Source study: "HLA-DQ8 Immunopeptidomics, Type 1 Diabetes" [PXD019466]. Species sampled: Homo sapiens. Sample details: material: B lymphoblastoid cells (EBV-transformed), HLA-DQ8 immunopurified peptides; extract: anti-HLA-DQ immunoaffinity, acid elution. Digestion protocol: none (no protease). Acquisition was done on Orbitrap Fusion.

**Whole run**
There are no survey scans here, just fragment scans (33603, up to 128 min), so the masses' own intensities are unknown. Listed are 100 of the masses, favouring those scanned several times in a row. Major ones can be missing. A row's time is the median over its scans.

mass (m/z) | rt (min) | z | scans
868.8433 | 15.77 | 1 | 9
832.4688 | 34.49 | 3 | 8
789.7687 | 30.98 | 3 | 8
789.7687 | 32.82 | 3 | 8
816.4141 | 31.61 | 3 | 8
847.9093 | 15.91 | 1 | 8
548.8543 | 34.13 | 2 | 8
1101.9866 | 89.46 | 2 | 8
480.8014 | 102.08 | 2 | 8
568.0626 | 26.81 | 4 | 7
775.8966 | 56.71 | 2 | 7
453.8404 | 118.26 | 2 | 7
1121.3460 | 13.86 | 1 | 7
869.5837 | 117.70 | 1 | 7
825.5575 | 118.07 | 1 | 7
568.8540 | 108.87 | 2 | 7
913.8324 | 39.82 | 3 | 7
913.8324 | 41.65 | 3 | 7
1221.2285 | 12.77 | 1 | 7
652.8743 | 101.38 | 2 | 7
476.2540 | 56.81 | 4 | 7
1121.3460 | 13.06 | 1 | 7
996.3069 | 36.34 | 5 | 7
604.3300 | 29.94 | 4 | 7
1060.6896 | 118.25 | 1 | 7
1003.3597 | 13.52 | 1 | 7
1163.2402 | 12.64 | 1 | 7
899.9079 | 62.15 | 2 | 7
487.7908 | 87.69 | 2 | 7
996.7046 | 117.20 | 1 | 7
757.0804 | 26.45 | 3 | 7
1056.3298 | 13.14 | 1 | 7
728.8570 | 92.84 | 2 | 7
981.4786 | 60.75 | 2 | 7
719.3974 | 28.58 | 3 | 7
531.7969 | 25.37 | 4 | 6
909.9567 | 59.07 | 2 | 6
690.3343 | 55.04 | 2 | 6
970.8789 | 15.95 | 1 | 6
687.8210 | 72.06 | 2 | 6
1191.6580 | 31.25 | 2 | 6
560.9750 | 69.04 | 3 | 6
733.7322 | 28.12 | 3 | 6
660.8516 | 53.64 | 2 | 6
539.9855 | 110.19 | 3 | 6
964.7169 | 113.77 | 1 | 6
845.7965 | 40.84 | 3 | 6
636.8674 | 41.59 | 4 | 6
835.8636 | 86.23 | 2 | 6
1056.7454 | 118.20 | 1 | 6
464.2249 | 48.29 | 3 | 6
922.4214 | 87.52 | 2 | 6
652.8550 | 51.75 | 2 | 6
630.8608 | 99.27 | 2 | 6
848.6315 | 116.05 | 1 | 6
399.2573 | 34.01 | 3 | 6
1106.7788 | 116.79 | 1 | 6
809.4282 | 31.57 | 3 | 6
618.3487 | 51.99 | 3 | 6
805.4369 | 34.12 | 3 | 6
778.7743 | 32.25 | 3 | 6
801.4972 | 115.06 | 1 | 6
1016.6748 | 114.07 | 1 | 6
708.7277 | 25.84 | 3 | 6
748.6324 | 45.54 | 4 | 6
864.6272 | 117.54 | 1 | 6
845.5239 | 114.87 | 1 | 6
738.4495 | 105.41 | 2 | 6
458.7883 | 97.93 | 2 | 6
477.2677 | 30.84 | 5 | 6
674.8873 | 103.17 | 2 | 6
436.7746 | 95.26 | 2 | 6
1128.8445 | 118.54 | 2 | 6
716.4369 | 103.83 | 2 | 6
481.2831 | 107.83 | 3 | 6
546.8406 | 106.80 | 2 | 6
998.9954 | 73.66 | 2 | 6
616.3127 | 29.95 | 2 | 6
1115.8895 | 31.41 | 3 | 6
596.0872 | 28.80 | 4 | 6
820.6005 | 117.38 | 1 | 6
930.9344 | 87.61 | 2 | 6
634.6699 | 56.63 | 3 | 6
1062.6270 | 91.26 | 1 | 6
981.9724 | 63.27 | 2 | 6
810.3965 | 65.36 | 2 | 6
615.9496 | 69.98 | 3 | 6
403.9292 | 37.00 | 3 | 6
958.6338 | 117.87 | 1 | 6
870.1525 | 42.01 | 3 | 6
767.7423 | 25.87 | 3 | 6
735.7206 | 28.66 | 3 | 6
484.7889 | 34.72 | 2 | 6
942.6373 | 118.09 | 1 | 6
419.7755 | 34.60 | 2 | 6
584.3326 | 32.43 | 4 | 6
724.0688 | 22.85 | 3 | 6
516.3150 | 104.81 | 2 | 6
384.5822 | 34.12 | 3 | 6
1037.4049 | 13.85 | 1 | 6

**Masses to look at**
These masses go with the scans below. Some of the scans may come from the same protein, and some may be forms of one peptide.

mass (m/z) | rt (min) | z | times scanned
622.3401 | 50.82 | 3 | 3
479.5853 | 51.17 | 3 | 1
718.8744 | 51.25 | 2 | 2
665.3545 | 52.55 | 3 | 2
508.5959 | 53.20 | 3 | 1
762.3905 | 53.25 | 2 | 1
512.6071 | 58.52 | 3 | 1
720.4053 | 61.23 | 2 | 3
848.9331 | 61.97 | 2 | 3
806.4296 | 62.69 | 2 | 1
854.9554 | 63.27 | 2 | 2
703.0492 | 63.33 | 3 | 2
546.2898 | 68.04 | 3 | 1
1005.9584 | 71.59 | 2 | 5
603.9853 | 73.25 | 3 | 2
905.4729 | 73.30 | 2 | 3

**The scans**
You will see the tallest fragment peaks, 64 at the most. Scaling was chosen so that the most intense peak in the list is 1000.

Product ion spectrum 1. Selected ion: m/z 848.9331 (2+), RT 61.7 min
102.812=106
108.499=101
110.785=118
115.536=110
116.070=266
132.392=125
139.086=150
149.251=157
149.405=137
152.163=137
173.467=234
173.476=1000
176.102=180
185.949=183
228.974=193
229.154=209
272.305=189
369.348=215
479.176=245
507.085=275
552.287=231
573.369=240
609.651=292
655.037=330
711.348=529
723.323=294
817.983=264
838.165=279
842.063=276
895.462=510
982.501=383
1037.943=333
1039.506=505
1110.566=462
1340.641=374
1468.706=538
Fragment assignments:
116.07,y1 +P
229.15,y2 +L
711.35,b5
895.46,b7 +LA
982.50,b8 +S
1039.51,b9 +G
1110.57,b10 +A
1340.64,b12 +TE
1468.71,b13 +Q
Assignment: IYRYDLASGATEQLP
Estimated probability: 99%
Alternative assignments: nothing close
From: Sortilin-related receptor (SORL1, Q92673)

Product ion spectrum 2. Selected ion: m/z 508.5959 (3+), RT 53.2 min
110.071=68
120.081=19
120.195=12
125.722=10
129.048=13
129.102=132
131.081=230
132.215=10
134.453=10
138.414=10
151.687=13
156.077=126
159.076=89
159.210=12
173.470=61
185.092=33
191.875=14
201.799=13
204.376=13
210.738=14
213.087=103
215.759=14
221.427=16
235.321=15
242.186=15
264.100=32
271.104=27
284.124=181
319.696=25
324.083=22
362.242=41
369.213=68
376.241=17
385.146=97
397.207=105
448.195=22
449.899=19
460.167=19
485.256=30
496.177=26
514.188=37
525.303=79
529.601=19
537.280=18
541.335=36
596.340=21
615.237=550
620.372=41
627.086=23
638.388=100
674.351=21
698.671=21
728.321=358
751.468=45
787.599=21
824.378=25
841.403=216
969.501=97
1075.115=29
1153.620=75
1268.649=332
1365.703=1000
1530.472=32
Fragment assignments:
156.08,y1 +H
271.10,y2 +D
385.15,y3 +N
514.19,y4 +E
615.24,y5 +T
728.32,y6 +I
841.40,y7 +I
969.50,y8 +K
485.26,y8^2
1153.62,y10 +AL
1268.65,y11 +D
1365.70,y12 +P
159.08,b2 +SA
496.18,y4-H2O
824.38,y7-NH3
674.35,y12-H2O^2
131.08,a2
185.09,internal PD-CO
213.09,internal PD
242.19,internal LK
284.12,internal APD
397.21,internal PDAL
460.17,internal TEND
525.30,internal PDALK
638.39,internal PDALKI
110.07,imm H
Assignment: SAPDALKIITENDH
Estimated probability: 99%
Alternative assignments: nothing close
From: Sortilin-related receptor (SORL1, Q92673)

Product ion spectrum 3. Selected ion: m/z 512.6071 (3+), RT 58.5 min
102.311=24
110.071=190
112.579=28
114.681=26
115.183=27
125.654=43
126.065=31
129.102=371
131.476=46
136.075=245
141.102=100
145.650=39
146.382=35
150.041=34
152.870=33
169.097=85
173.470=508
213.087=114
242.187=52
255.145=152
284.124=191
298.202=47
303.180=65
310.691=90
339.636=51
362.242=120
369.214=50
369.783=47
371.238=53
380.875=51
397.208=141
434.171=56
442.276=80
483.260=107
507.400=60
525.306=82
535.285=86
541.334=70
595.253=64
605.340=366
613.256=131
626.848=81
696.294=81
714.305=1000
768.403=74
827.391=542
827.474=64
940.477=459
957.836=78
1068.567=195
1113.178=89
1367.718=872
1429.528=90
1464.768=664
Fragment assignments:
255.15,y2 +HV
613.26,y5 +END
714.31,y6 +T
827.39,y7 +I
940.48,y8 +I
1068.57,y9 +K
626.85,y11^2 +AL
1367.72,y12 +D
1464.77,y13 +P
169.10,b2 +AP
284.12,b3 +D
696.29,y6-H2O
141.10,a2
768.40,prec^2
213.09,internal PD
242.19,internal LK
397.21,internal PDAL
525.31,internal PDALK
110.07,imm H
Assignment: APDALKIITENDHV
Estimated probability: 99%
Alternative assignments: nothing close
From: Sortilin-related receptor (SORL1, Q92673)

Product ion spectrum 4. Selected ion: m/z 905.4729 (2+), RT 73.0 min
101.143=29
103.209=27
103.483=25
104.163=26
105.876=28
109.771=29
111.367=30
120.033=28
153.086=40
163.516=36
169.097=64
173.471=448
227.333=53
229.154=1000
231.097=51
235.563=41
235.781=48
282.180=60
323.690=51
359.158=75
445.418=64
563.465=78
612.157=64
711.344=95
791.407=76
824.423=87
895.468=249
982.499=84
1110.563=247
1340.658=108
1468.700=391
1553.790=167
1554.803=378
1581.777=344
Compared with scan 1, this peptide measures about 113.08 Da heavier. Shared peaks include scan 1's b5, b7, b8, b10, b12 and b13. Moved by the same mass: that scan's y1 to 229.15 (y2 here).
Fragment assignments:
229.15,y2 +PL
711.34,b5
824.42,b6 +L
895.47,b7 +A
982.50,b8 +S
1110.56,b10 +GA
1340.66,b12 +TE
1468.70,b13 +Q
1581.78,b14 +L
791.41,b14^2
1553.79,a14
231.10,internal TE
359.16,internal TEQ
Assignment: IYRYDLASGATEQLPL
Estimated probability: 99%
Alternative assignments: nothing close
From: Sortilin-related receptor (SORL1, Q92673)

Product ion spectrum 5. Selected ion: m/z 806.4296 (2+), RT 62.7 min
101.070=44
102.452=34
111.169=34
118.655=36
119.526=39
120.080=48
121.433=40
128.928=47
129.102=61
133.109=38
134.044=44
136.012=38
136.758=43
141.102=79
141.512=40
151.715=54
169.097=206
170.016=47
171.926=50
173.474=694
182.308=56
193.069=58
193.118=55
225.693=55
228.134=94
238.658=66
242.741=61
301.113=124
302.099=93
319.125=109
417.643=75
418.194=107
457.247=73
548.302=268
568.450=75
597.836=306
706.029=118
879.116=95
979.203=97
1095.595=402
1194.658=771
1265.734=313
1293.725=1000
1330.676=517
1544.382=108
Fragment assignments:
134.04,y1 +D
319.13,y3 +QG
418.19,y4 +V
1330.68,y12
169.10,b2 +AP
1095.60,b10
548.30,b10^2
1194.66,b11 +V
597.84,b11^2
1293.73,b12 +V
301.11,y3-H2O
302.10,y3-NH3
141.10,a2
1265.73,a12
228.13,internal VQ
101.07,imm Q
120.08,imm F
Assignment: APLPQDRGFLVVQGD
Estimated probability: 90%
Alternative assignments: nothing close
From: Sortilin-related receptor (SORL1, Q92673)

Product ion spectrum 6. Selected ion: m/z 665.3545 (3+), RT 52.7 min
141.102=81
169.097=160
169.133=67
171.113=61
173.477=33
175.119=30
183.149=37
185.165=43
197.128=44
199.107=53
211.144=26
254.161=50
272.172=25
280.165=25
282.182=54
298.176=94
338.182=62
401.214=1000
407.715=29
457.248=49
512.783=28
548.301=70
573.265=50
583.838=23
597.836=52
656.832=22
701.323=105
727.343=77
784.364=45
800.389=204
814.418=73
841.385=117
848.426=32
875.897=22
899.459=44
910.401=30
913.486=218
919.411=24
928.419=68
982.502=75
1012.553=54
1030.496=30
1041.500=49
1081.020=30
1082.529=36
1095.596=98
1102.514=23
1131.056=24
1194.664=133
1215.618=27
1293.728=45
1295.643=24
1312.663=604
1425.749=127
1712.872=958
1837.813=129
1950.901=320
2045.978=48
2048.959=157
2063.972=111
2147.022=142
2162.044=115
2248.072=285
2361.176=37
Relative to scan 5, this peptide measures about 382.20 Da heavier. The peaks in common include scan 5's b2, b10, b10^2, b11, b11^2 and b12. Moved by the same mass: that scan's y3 to 701.32 (y6 here), y4 to 800.39 (y7 here), y12 to 1712.87 (y15 here).
Fragment assignments:
401.21,y3 +PRE
573.27,y5 +GD
701.32,y6 +Q
800.39,y7 +V
899.46,y8 +V
1012.55,y9 +L
1712.87,y15
913.49,y16^2 +L
169.10,b2 +AP
282.18,b3 +L
982.50,b9
1095.60,b10 +L
548.30,b10^2
1194.66,b11 +V
597.84,b11^2
1293.73,b12 +V
848.43,y15-NH3^2
141.10,a2
183.15,internal PL-CO
211.14,internal PL
254.16,internal PR
Assignment: APLPQDRGFLVVQGDPRE
Estimated probability: 90%
Alternative assignments: nothing close
From: Sortilin-related receptor (SORL1, Q92673)

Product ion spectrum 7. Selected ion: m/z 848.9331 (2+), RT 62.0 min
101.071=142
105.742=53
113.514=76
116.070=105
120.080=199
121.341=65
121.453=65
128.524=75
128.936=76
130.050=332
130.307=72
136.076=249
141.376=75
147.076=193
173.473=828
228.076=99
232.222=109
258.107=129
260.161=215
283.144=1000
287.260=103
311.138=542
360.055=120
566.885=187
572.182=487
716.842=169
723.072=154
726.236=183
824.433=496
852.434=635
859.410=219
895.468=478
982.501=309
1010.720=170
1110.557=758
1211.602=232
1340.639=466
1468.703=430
The same precursor as scan 1 and at about the same time. The peaks in common include scan 1's b7, b8, b10, b12, b13 and y1.
Fragment assignments:
116.07,y1 +P
824.43,b6
895.47,b7 +A
982.50,b8 +S
1110.56,b10 +GA
1211.60,b11 +T
1340.64,b12 +E
1468.70,b13 +Q
101.07,imm Q
136.08,imm Y
Assignment: IYRYDLASGATEQLP
Estimated probability: 99%
Alternative assignments: nothing close
From: Sortilin-related receptor (SORL1, Q92673)

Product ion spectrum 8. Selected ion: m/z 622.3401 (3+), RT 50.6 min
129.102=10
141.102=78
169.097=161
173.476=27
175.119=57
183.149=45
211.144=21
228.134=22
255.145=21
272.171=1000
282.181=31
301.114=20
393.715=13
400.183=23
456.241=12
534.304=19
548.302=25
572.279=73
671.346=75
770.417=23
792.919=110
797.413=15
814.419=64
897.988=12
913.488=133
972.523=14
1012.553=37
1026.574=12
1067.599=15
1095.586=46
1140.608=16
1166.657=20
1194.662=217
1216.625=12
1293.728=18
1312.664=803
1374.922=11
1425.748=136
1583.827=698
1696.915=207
Against scan 6, the neutral mass is about 129.04 Da lighter. The peaks in common include that scan's b2, b3, b10, b10^2, b11 and b12. Moved by the same mass: scan 6's y3 to 272.17 (y2 here), y6 to 572.28 (y5 here), y7 to 671.35 (y6 here), y8 to 770.42 (y7 here), y15 to 1583.83 (y14 here).
Fragment assignments:
175.12,y1 +R
272.17,y2 +P
572.28,y5 +QGD
671.35,y6 +V
770.42,y7 +V
1583.83,y14
1696.92,y15 +L
169.10,b2 +AP
282.18,b3 +L
1095.59,b10
548.30,b10^2
1194.66,b11 +V
1293.73,b12 +V
255.15,y2-NH3
1012.55,y9-H2O
141.10,a2
1067.60,a10
183.15,internal PL-CO
211.14,internal PL
228.13,internal VQ
301.11,internal QGD
400.18,internal VQGD
Assignment: APLPQDRGFLVVQGDPR
Estimated probability: 90%
Alternative assignments: nothing close
From: Sortilin-related receptor (SORL1, Q92673)

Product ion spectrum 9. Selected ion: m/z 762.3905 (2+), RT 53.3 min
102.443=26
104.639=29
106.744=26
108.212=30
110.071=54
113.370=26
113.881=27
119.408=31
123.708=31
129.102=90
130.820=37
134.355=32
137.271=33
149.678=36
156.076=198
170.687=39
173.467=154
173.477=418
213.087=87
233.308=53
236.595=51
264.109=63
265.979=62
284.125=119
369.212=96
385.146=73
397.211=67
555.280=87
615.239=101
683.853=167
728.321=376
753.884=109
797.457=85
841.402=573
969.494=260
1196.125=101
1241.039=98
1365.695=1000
The same neutral mass as scan 2, in a different charge state and at about the same time. The peaks in common include scan 2's y1, y3, y5, y6, y7, y8 and y12.
Fragment assignments:
156.08,y1 +H
385.15,y3 +ND
615.24,y5 +TE
728.32,y6 +I
841.40,y7 +I
969.49,y8 +K
1365.70,y12
555.28,b6
753.88,prec-NH3^2
213.09,internal PD
284.13,internal APD
397.21,internal PDAL
110.07,imm H
Assignment: SAPDALKIITENDH
Estimated probability: 99%
Alternative assignments: nothing close
From: Sortilin-related receptor (SORL1, Q92673)

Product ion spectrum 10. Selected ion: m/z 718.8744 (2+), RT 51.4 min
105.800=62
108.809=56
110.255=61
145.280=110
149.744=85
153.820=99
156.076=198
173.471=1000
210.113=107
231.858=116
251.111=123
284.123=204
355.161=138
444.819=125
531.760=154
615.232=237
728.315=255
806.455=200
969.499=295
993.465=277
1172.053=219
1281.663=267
Against scan 2, the neutral mass is about 87.03 Da lighter. Shared peaks include that scan's y1, y5, y6 and y8.
Fragment assignments:
156.08,y1 +H
615.23,y5
728.32,y6 +I
969.50,y8 +KI
284.12,b3 +APD
355.16,b4 +A
1281.66,b12
Assignment: APDALKIITENDH
Estimated probability: 99%
Alternative assignments: nothing close
From: Sortilin-related receptor (SORL1, Q92673)

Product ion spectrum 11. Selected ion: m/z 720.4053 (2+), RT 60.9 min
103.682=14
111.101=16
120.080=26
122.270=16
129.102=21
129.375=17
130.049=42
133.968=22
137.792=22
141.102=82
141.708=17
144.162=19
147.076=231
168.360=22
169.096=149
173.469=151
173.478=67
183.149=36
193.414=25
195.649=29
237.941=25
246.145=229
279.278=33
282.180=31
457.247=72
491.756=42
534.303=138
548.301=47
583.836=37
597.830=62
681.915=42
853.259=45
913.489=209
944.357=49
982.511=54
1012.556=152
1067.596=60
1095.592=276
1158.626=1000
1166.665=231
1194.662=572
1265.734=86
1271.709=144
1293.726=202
Compared with scan 5, the neutral mass is about 172.05 Da lighter. The peaks in common include scan 5's b2, b10, b10^2, b11, b11^2 and b12. Shifted by that mass: scan 5's y3 to 147.08 (y1 here), y4 to 246.15 (y2 here), y12 to 1158.63 (y10 here).
Fragment assignments:
147.08,y1 +Q
246.15,y2 +V
1158.63,y10
1271.71,y11 +L
169.10,b2 +AP
282.18,b3 +L
982.51,b9
491.76,b9^2
1095.59,b10 +L
548.30,b10^2
1194.66,b11 +V
597.83,b11^2
1293.73,b12 +V
130.05,y1-NH3
141.10,a2
1067.60,a10
1166.67,a11
1265.73,a12
120.08,imm F
Assignment: APLPQDRGFLVVQ
Estimated probability: 99%
Alternative assignments: nothing close
From: Sortilin-related receptor (SORL1, Q92673)

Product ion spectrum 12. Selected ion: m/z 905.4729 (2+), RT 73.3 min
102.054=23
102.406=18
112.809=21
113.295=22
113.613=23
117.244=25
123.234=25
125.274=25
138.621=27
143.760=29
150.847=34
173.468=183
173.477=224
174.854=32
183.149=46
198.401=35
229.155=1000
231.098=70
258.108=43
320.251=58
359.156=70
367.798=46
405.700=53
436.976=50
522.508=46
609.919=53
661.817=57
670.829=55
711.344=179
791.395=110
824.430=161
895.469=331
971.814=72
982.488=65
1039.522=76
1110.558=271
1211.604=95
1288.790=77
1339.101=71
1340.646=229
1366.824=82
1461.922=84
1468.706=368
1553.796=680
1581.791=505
The same precursor as scan 4 and at about the same time. Recurring here: scan 4's b6, b7, b10, b12, b13, b14, b14^2 and y2.
Fragment assignments:
229.16,y2 +PL
711.34,b5
824.43,b6 +L
895.47,b7 +A
1039.52,b9 +SG
1110.56,b10 +A
1211.60,b11 +T
1340.65,b12 +E
670.83,b12^2
1468.71,b13 +Q
1581.79,b14 +L
791.40,b14^2
661.82,b12-H2O^2
1553.80,a14
231.10,internal TE
258.11,internal EQ
359.16,internal TEQ
102.05,imm E
Assignment: IYRYDLASGATEQLPL
Estimated probability: 99%
Alternative assignments: nothing close
From: Sortilin-related receptor (SORL1, Q92673)

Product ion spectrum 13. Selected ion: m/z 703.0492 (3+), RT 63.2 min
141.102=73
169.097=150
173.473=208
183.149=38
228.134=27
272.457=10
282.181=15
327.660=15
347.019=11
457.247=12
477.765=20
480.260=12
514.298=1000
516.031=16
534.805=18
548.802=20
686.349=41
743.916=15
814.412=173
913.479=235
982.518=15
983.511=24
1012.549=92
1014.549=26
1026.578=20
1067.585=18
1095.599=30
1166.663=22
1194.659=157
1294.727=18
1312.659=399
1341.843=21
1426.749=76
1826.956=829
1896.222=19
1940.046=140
Relative to scan 6, this peptide measures about 113.08 Da heavier. The peaks in common include scan 6's b2, b3, b9, b10 and b11. Shifted by that mass: scan 6's y3 to 514.30 (y4 here), y5 to 686.35 (y6 here), y6 to 814.41 (y7 here), y7 to 913.48 (y8 here), y8 to 1012.55 (y9 here).
Fragment assignments:
514.30,y4
686.35,y6 +GD
814.41,y7 +Q
913.48,y8 +V
457.25,y8^2
1012.55,y9 +V
169.10,b2 +AP
282.18,b3 +L
982.52,b9
1095.60,b10 +L
1194.66,b11 +V
141.10,a2
228.13,internal VQ
Assignment: APLPQDRGFLVVQGDPREL
Estimated probability: 90%
Alternative assignments: nothing close
From: Sortilin-related receptor (SORL1, Q92673)

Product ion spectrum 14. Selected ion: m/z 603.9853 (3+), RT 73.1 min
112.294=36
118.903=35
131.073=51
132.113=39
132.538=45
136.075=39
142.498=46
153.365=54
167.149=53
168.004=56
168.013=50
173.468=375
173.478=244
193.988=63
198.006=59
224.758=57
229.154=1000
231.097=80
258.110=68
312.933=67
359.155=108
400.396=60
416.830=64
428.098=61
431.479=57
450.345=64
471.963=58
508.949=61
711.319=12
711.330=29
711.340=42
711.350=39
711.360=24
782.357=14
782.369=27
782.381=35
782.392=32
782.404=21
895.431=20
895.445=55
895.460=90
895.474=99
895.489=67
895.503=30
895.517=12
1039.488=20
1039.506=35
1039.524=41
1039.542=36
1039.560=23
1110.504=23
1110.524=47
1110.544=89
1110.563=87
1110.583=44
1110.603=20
The same neutral mass as scan 4, in a different charge state and at about the same time. Recurring here: scan 4's b5, b7, b10 and y2.
Fragment assignments:
229.15,y2 +PL
711.35,b5
895.47,b7 +LA
1039.52,b9 +SG
1110.56,b10 +A
782.39,b14-H2O^2
359.16,internal TEQ
136.08,imm Y
Assignment: IYRYDLASGATEQLPL
Estimated probability: 90%
Alternative assignments: nothing close
From: Sortilin-related receptor (SORL1, Q92673)

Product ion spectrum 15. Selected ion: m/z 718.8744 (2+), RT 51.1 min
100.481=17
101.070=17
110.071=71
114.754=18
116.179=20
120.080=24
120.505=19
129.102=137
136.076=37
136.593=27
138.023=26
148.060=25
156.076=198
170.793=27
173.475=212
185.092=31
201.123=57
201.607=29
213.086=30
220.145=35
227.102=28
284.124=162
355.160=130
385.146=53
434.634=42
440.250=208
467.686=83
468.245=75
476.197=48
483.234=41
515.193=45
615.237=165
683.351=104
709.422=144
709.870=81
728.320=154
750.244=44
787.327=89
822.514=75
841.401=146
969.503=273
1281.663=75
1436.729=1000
The same precursor as scan 10 and at about the same time. The peaks in common include that scan's b3, b4, b12, y1, y5, y6 and y8.
Fragment assignments:
156.08,y1 +H
385.15,y3 +ND
615.24,y5 +TE
728.32,y6 +I
841.40,y7 +I
969.50,y8 +K
683.35,y12^2
284.12,b3 +APD
355.16,b4 +A
468.25,b5 +L
709.42,b7 +KI
822.51,b8 +I
1281.66,b12
440.25,a5
709.87,prec-H2O^2
1436.73,prec
185.09,internal PD-CO
213.09,internal PD
110.07,imm H
Assignment: APDALKIITENDH
Estimated probability: 99%
Alternative assignments: nothing close
From: Sortilin-related receptor (SORL1, Q92673)

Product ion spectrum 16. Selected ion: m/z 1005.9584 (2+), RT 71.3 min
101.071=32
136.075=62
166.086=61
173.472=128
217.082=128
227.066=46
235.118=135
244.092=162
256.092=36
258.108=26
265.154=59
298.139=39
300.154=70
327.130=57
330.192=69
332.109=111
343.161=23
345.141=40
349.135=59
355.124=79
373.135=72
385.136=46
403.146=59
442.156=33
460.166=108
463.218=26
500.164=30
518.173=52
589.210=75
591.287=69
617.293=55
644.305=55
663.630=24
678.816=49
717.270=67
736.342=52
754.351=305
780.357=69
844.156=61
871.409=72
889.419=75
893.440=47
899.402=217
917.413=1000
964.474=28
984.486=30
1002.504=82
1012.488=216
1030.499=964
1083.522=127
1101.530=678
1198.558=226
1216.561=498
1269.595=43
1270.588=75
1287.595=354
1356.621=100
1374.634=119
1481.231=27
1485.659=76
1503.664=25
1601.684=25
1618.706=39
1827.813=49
Fragment assignments:
166.09,y1 +F
265.15,y2 +V
235.12,b2 +HP
591.29,b5 +INE
754.35,b6 +Y
917.41,b7 +Y
1030.50,b8 +I
1101.53,b9 +A
1216.56,b10 +D
1287.60,b11 +A
644.31,b11^2
1374.63,b12 +S
1503.66,b13 +E
1618.71,b14 +D
330.19,b3-H2O
736.34,b6-H2O
899.40,b7-H2O
1012.49,b8-H2O
1083.52,b9-H2O
1198.56,b10-H2O
1269.60,b11-H2O
1356.62,b12-H2O
678.82,b12-H2O^2
1485.66,b13-H2O
1601.68,b14-NH3
1827.81,b16-H2O
889.42,a7
1002.50,a8
217.08,internal SE
244.09,internal NE
258.11,internal ADA
300.15,internal IAD
327.13,internal YY
332.11,internal SED
343.16,internal DQV
345.14,internal ADAS
355.12,internal EDQ-H2O
373.14,internal EDQ
403.15,internal DASE
460.17,internal SEDQ
463.22,internal YIAD
617.29,internal PINEY
780.36,internal PINEYY
101.07,imm Q
136.08,imm Y
Assignment: HPINEYYIADASEDQVF
Estimated probability: 99%
Alternative assignments: nothing close
From: Sortilin-related receptor (SORL1, Q92673)

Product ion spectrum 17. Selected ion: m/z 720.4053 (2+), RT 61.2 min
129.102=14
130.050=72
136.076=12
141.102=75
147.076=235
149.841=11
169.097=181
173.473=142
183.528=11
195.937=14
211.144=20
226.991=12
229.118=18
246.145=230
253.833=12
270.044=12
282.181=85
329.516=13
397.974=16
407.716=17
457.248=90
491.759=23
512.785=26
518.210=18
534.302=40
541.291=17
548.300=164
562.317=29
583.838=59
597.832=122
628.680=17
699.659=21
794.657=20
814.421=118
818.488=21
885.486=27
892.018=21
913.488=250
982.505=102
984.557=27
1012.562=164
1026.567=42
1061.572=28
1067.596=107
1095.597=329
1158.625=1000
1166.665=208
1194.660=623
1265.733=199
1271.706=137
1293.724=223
The same precursor as scan 11 and at about the same time. Shared peaks include that scan's b10^2, b11, b11^2, b12, y1, y2, y10 and y11.
Fragment assignments:
147.08,y1 +Q
246.15,y2 +V
818.49,y7
1061.57,y9 +QD
1158.63,y10 +P
1271.71,y11 +L
169.10,b2 +AP
282.18,b3 +L
982.51,b9
491.76,b9^2
1095.60,b10 +L
548.30,b10^2
1194.66,b11 +V
597.83,b11^2
1293.72,b12 +V
130.05,y1-NH3
229.12,y2-NH3
141.10,a2
1067.60,a10
1166.67,a11
1265.73,a12
211.14,internal PL
Assignment: APLPQDRGFLVVQ
Estimated probability: 99%
Alternative assignments: nothing close
From: Sortilin-related receptor (SORL1, Q92673)

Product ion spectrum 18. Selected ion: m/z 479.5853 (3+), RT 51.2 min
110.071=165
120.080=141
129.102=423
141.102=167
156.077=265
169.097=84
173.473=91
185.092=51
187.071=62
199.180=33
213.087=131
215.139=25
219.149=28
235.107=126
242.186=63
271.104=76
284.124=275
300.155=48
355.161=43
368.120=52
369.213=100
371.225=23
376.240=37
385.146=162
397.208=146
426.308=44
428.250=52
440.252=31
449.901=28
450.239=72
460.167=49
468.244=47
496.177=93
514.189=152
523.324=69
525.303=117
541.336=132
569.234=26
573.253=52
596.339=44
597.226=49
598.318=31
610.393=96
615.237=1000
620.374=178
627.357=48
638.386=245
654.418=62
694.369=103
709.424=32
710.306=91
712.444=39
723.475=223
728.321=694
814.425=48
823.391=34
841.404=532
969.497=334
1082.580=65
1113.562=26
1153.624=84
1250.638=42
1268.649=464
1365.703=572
Same neutral mass as scan 10, at another charge and at about the same time. Shared peaks include that scan's b3, b4, y1, y5, y6 and y8.
Fragment assignments:
156.08,y1 +H
271.10,y2 +D
385.15,y3 +N
514.19,y4 +E
615.24,y5 +T
728.32,y6 +I
841.40,y7 +I
969.50,y8 +K
1082.58,y9 +L
1153.62,y10 +A
1268.65,y11 +D
1365.70,y12 +P
169.10,b2 +AP
284.12,b3 +D
355.16,b4 +A
468.24,b5 +L
596.34,b6 +K
709.42,b7 +I
368.12,y3-NH3
496.18,y4-H2O
597.23,y5-H2O
710.31,y6-H2O
823.39,y7-H2O
1250.64,y11-H2O
450.24,b5-H2O
141.10,a2
440.25,a5
185.09,internal PD-CO
187.07,internal DA
213.09,internal PD
215.14,internal IT
242.19,internal LK
300.16,internal DAL
397.21,internal PDAL
426.31,internal ALKI
428.25,internal DALK
460.17,internal TEND
525.30,internal PDALK
638.39,internal PDALKI
110.07,imm H
Assignment: APDALKIITENDH
Estimated probability: 99%
Alternative assignments: nothing close
From: Sortilin-related receptor (SORL1, Q92673)

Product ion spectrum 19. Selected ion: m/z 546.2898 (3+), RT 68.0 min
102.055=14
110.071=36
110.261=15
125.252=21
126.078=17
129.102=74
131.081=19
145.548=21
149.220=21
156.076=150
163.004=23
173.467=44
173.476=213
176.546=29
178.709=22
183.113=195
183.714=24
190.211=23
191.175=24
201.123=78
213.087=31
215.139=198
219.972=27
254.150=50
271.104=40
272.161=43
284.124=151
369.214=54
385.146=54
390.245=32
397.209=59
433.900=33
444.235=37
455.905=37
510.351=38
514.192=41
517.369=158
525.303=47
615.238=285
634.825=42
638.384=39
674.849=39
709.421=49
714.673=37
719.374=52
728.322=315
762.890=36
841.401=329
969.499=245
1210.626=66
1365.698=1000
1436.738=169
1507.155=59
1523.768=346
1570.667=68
Relative to scan 9, the neutral mass is about 113.08 Da heavier. Recurring here: scan 9's y1, y3, y5, y6, y7, y8 and y12.
Fragment assignments:
156.08,y1 +H
271.10,y2 +D
385.15,y3 +N
514.19,y4 +E
615.24,y5 +T
728.32,y6 +I
841.40,y7 +I
969.50,y8 +K
634.83,y11^2 +DAL
1365.70,y12 +P
455.91,y12^3
1436.74,y13 +A
1523.77,y14 +S
201.12,b2 +LS
272.16,b3 +A
369.21,b4 +P
183.11,b2-H2O
254.15,b3-H2O
213.09,internal PD
215.14,internal IT
284.12,internal APD
397.21,internal PDAL
525.30,internal PDALK
638.38,internal PDALKI
102.06,imm E
110.07,imm H
Assignment: LSAPDALKIITENDH
Estimated probability: 99%
Alternative assignments: nothing close
From: Sortilin-related receptor (SORL1, Q92673)

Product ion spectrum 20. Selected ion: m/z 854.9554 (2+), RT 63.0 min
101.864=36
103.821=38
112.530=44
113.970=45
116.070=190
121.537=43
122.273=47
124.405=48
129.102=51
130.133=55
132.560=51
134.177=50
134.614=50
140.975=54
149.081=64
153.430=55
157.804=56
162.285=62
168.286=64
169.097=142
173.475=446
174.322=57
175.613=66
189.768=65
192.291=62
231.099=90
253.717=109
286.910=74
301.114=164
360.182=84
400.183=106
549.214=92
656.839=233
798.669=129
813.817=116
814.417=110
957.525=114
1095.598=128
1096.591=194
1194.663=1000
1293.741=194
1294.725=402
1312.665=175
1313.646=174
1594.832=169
Compared with scan 5, the neutral mass is about 97.05 Da heavier. The peaks in common include that scan's b2, b10, b11 and b12. Shifted by that mass: that scan's y1 to 231.10 (y2 here).
Fragment assignments:
116.07,y1 +P
231.10,y2 +D
169.10,b2 +AP
1095.60,b10
1194.66,b11 +V
1293.74,b12 +V
1312.67,y12-H2O
1313.65,y12-NH3
656.84,y12-H2O^2
301.11,internal QGD
400.18,internal VQGD
Assignment: APLPQDRGFLVVQGDP
Estimated probability: 90%
Alternative assignments: nothing close
From: Sortilin-related receptor (SORL1, Q92673)

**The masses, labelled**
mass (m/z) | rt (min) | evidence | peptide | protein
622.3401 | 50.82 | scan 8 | APLPQDRGFLVVQGDPR | SORL1
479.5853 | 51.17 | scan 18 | APDALKIITENDH | SORL1
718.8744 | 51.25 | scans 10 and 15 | APDALKIITENDH | SORL1
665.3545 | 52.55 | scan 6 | APLPQDRGFLVVQGDPRE | SORL1
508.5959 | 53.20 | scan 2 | SAPDALKIITENDH | SORL1
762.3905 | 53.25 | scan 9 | SAPDALKIITENDH | SORL1
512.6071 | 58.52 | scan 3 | APDALKIITENDHV | SORL1
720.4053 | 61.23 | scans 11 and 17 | APLPQDRGFLVVQ | SORL1
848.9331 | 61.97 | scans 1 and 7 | IYRYDLASGATEQLP | SORL1
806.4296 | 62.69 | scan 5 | APLPQDRGFLVVQGD | SORL1
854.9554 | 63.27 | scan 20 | APLPQDRGFLVVQGDP | SORL1
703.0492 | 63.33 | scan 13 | APLPQDRGFLVVQGDPREL | SORL1
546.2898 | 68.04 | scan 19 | LSAPDALKIITENDH | SORL1
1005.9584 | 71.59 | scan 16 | HPINEYYIADASEDQVF | SORL1
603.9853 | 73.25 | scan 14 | IYRYDLASGATEQLPL | SORL1
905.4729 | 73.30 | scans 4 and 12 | IYRYDLASGATEQLPL | SORL1

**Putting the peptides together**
- Scans 1, 2, 3, 4, 5, 6, 7, 8, 9, 10, 11, 12, 13, 14, 15, 16, 17, 18, 19 and 20: 13 peptides of Sortilin-related receptor (SORL1, Q92673). These scans cover residues 40-58, 344-360, 769-784 and 2024-2039 of its 2214 residues.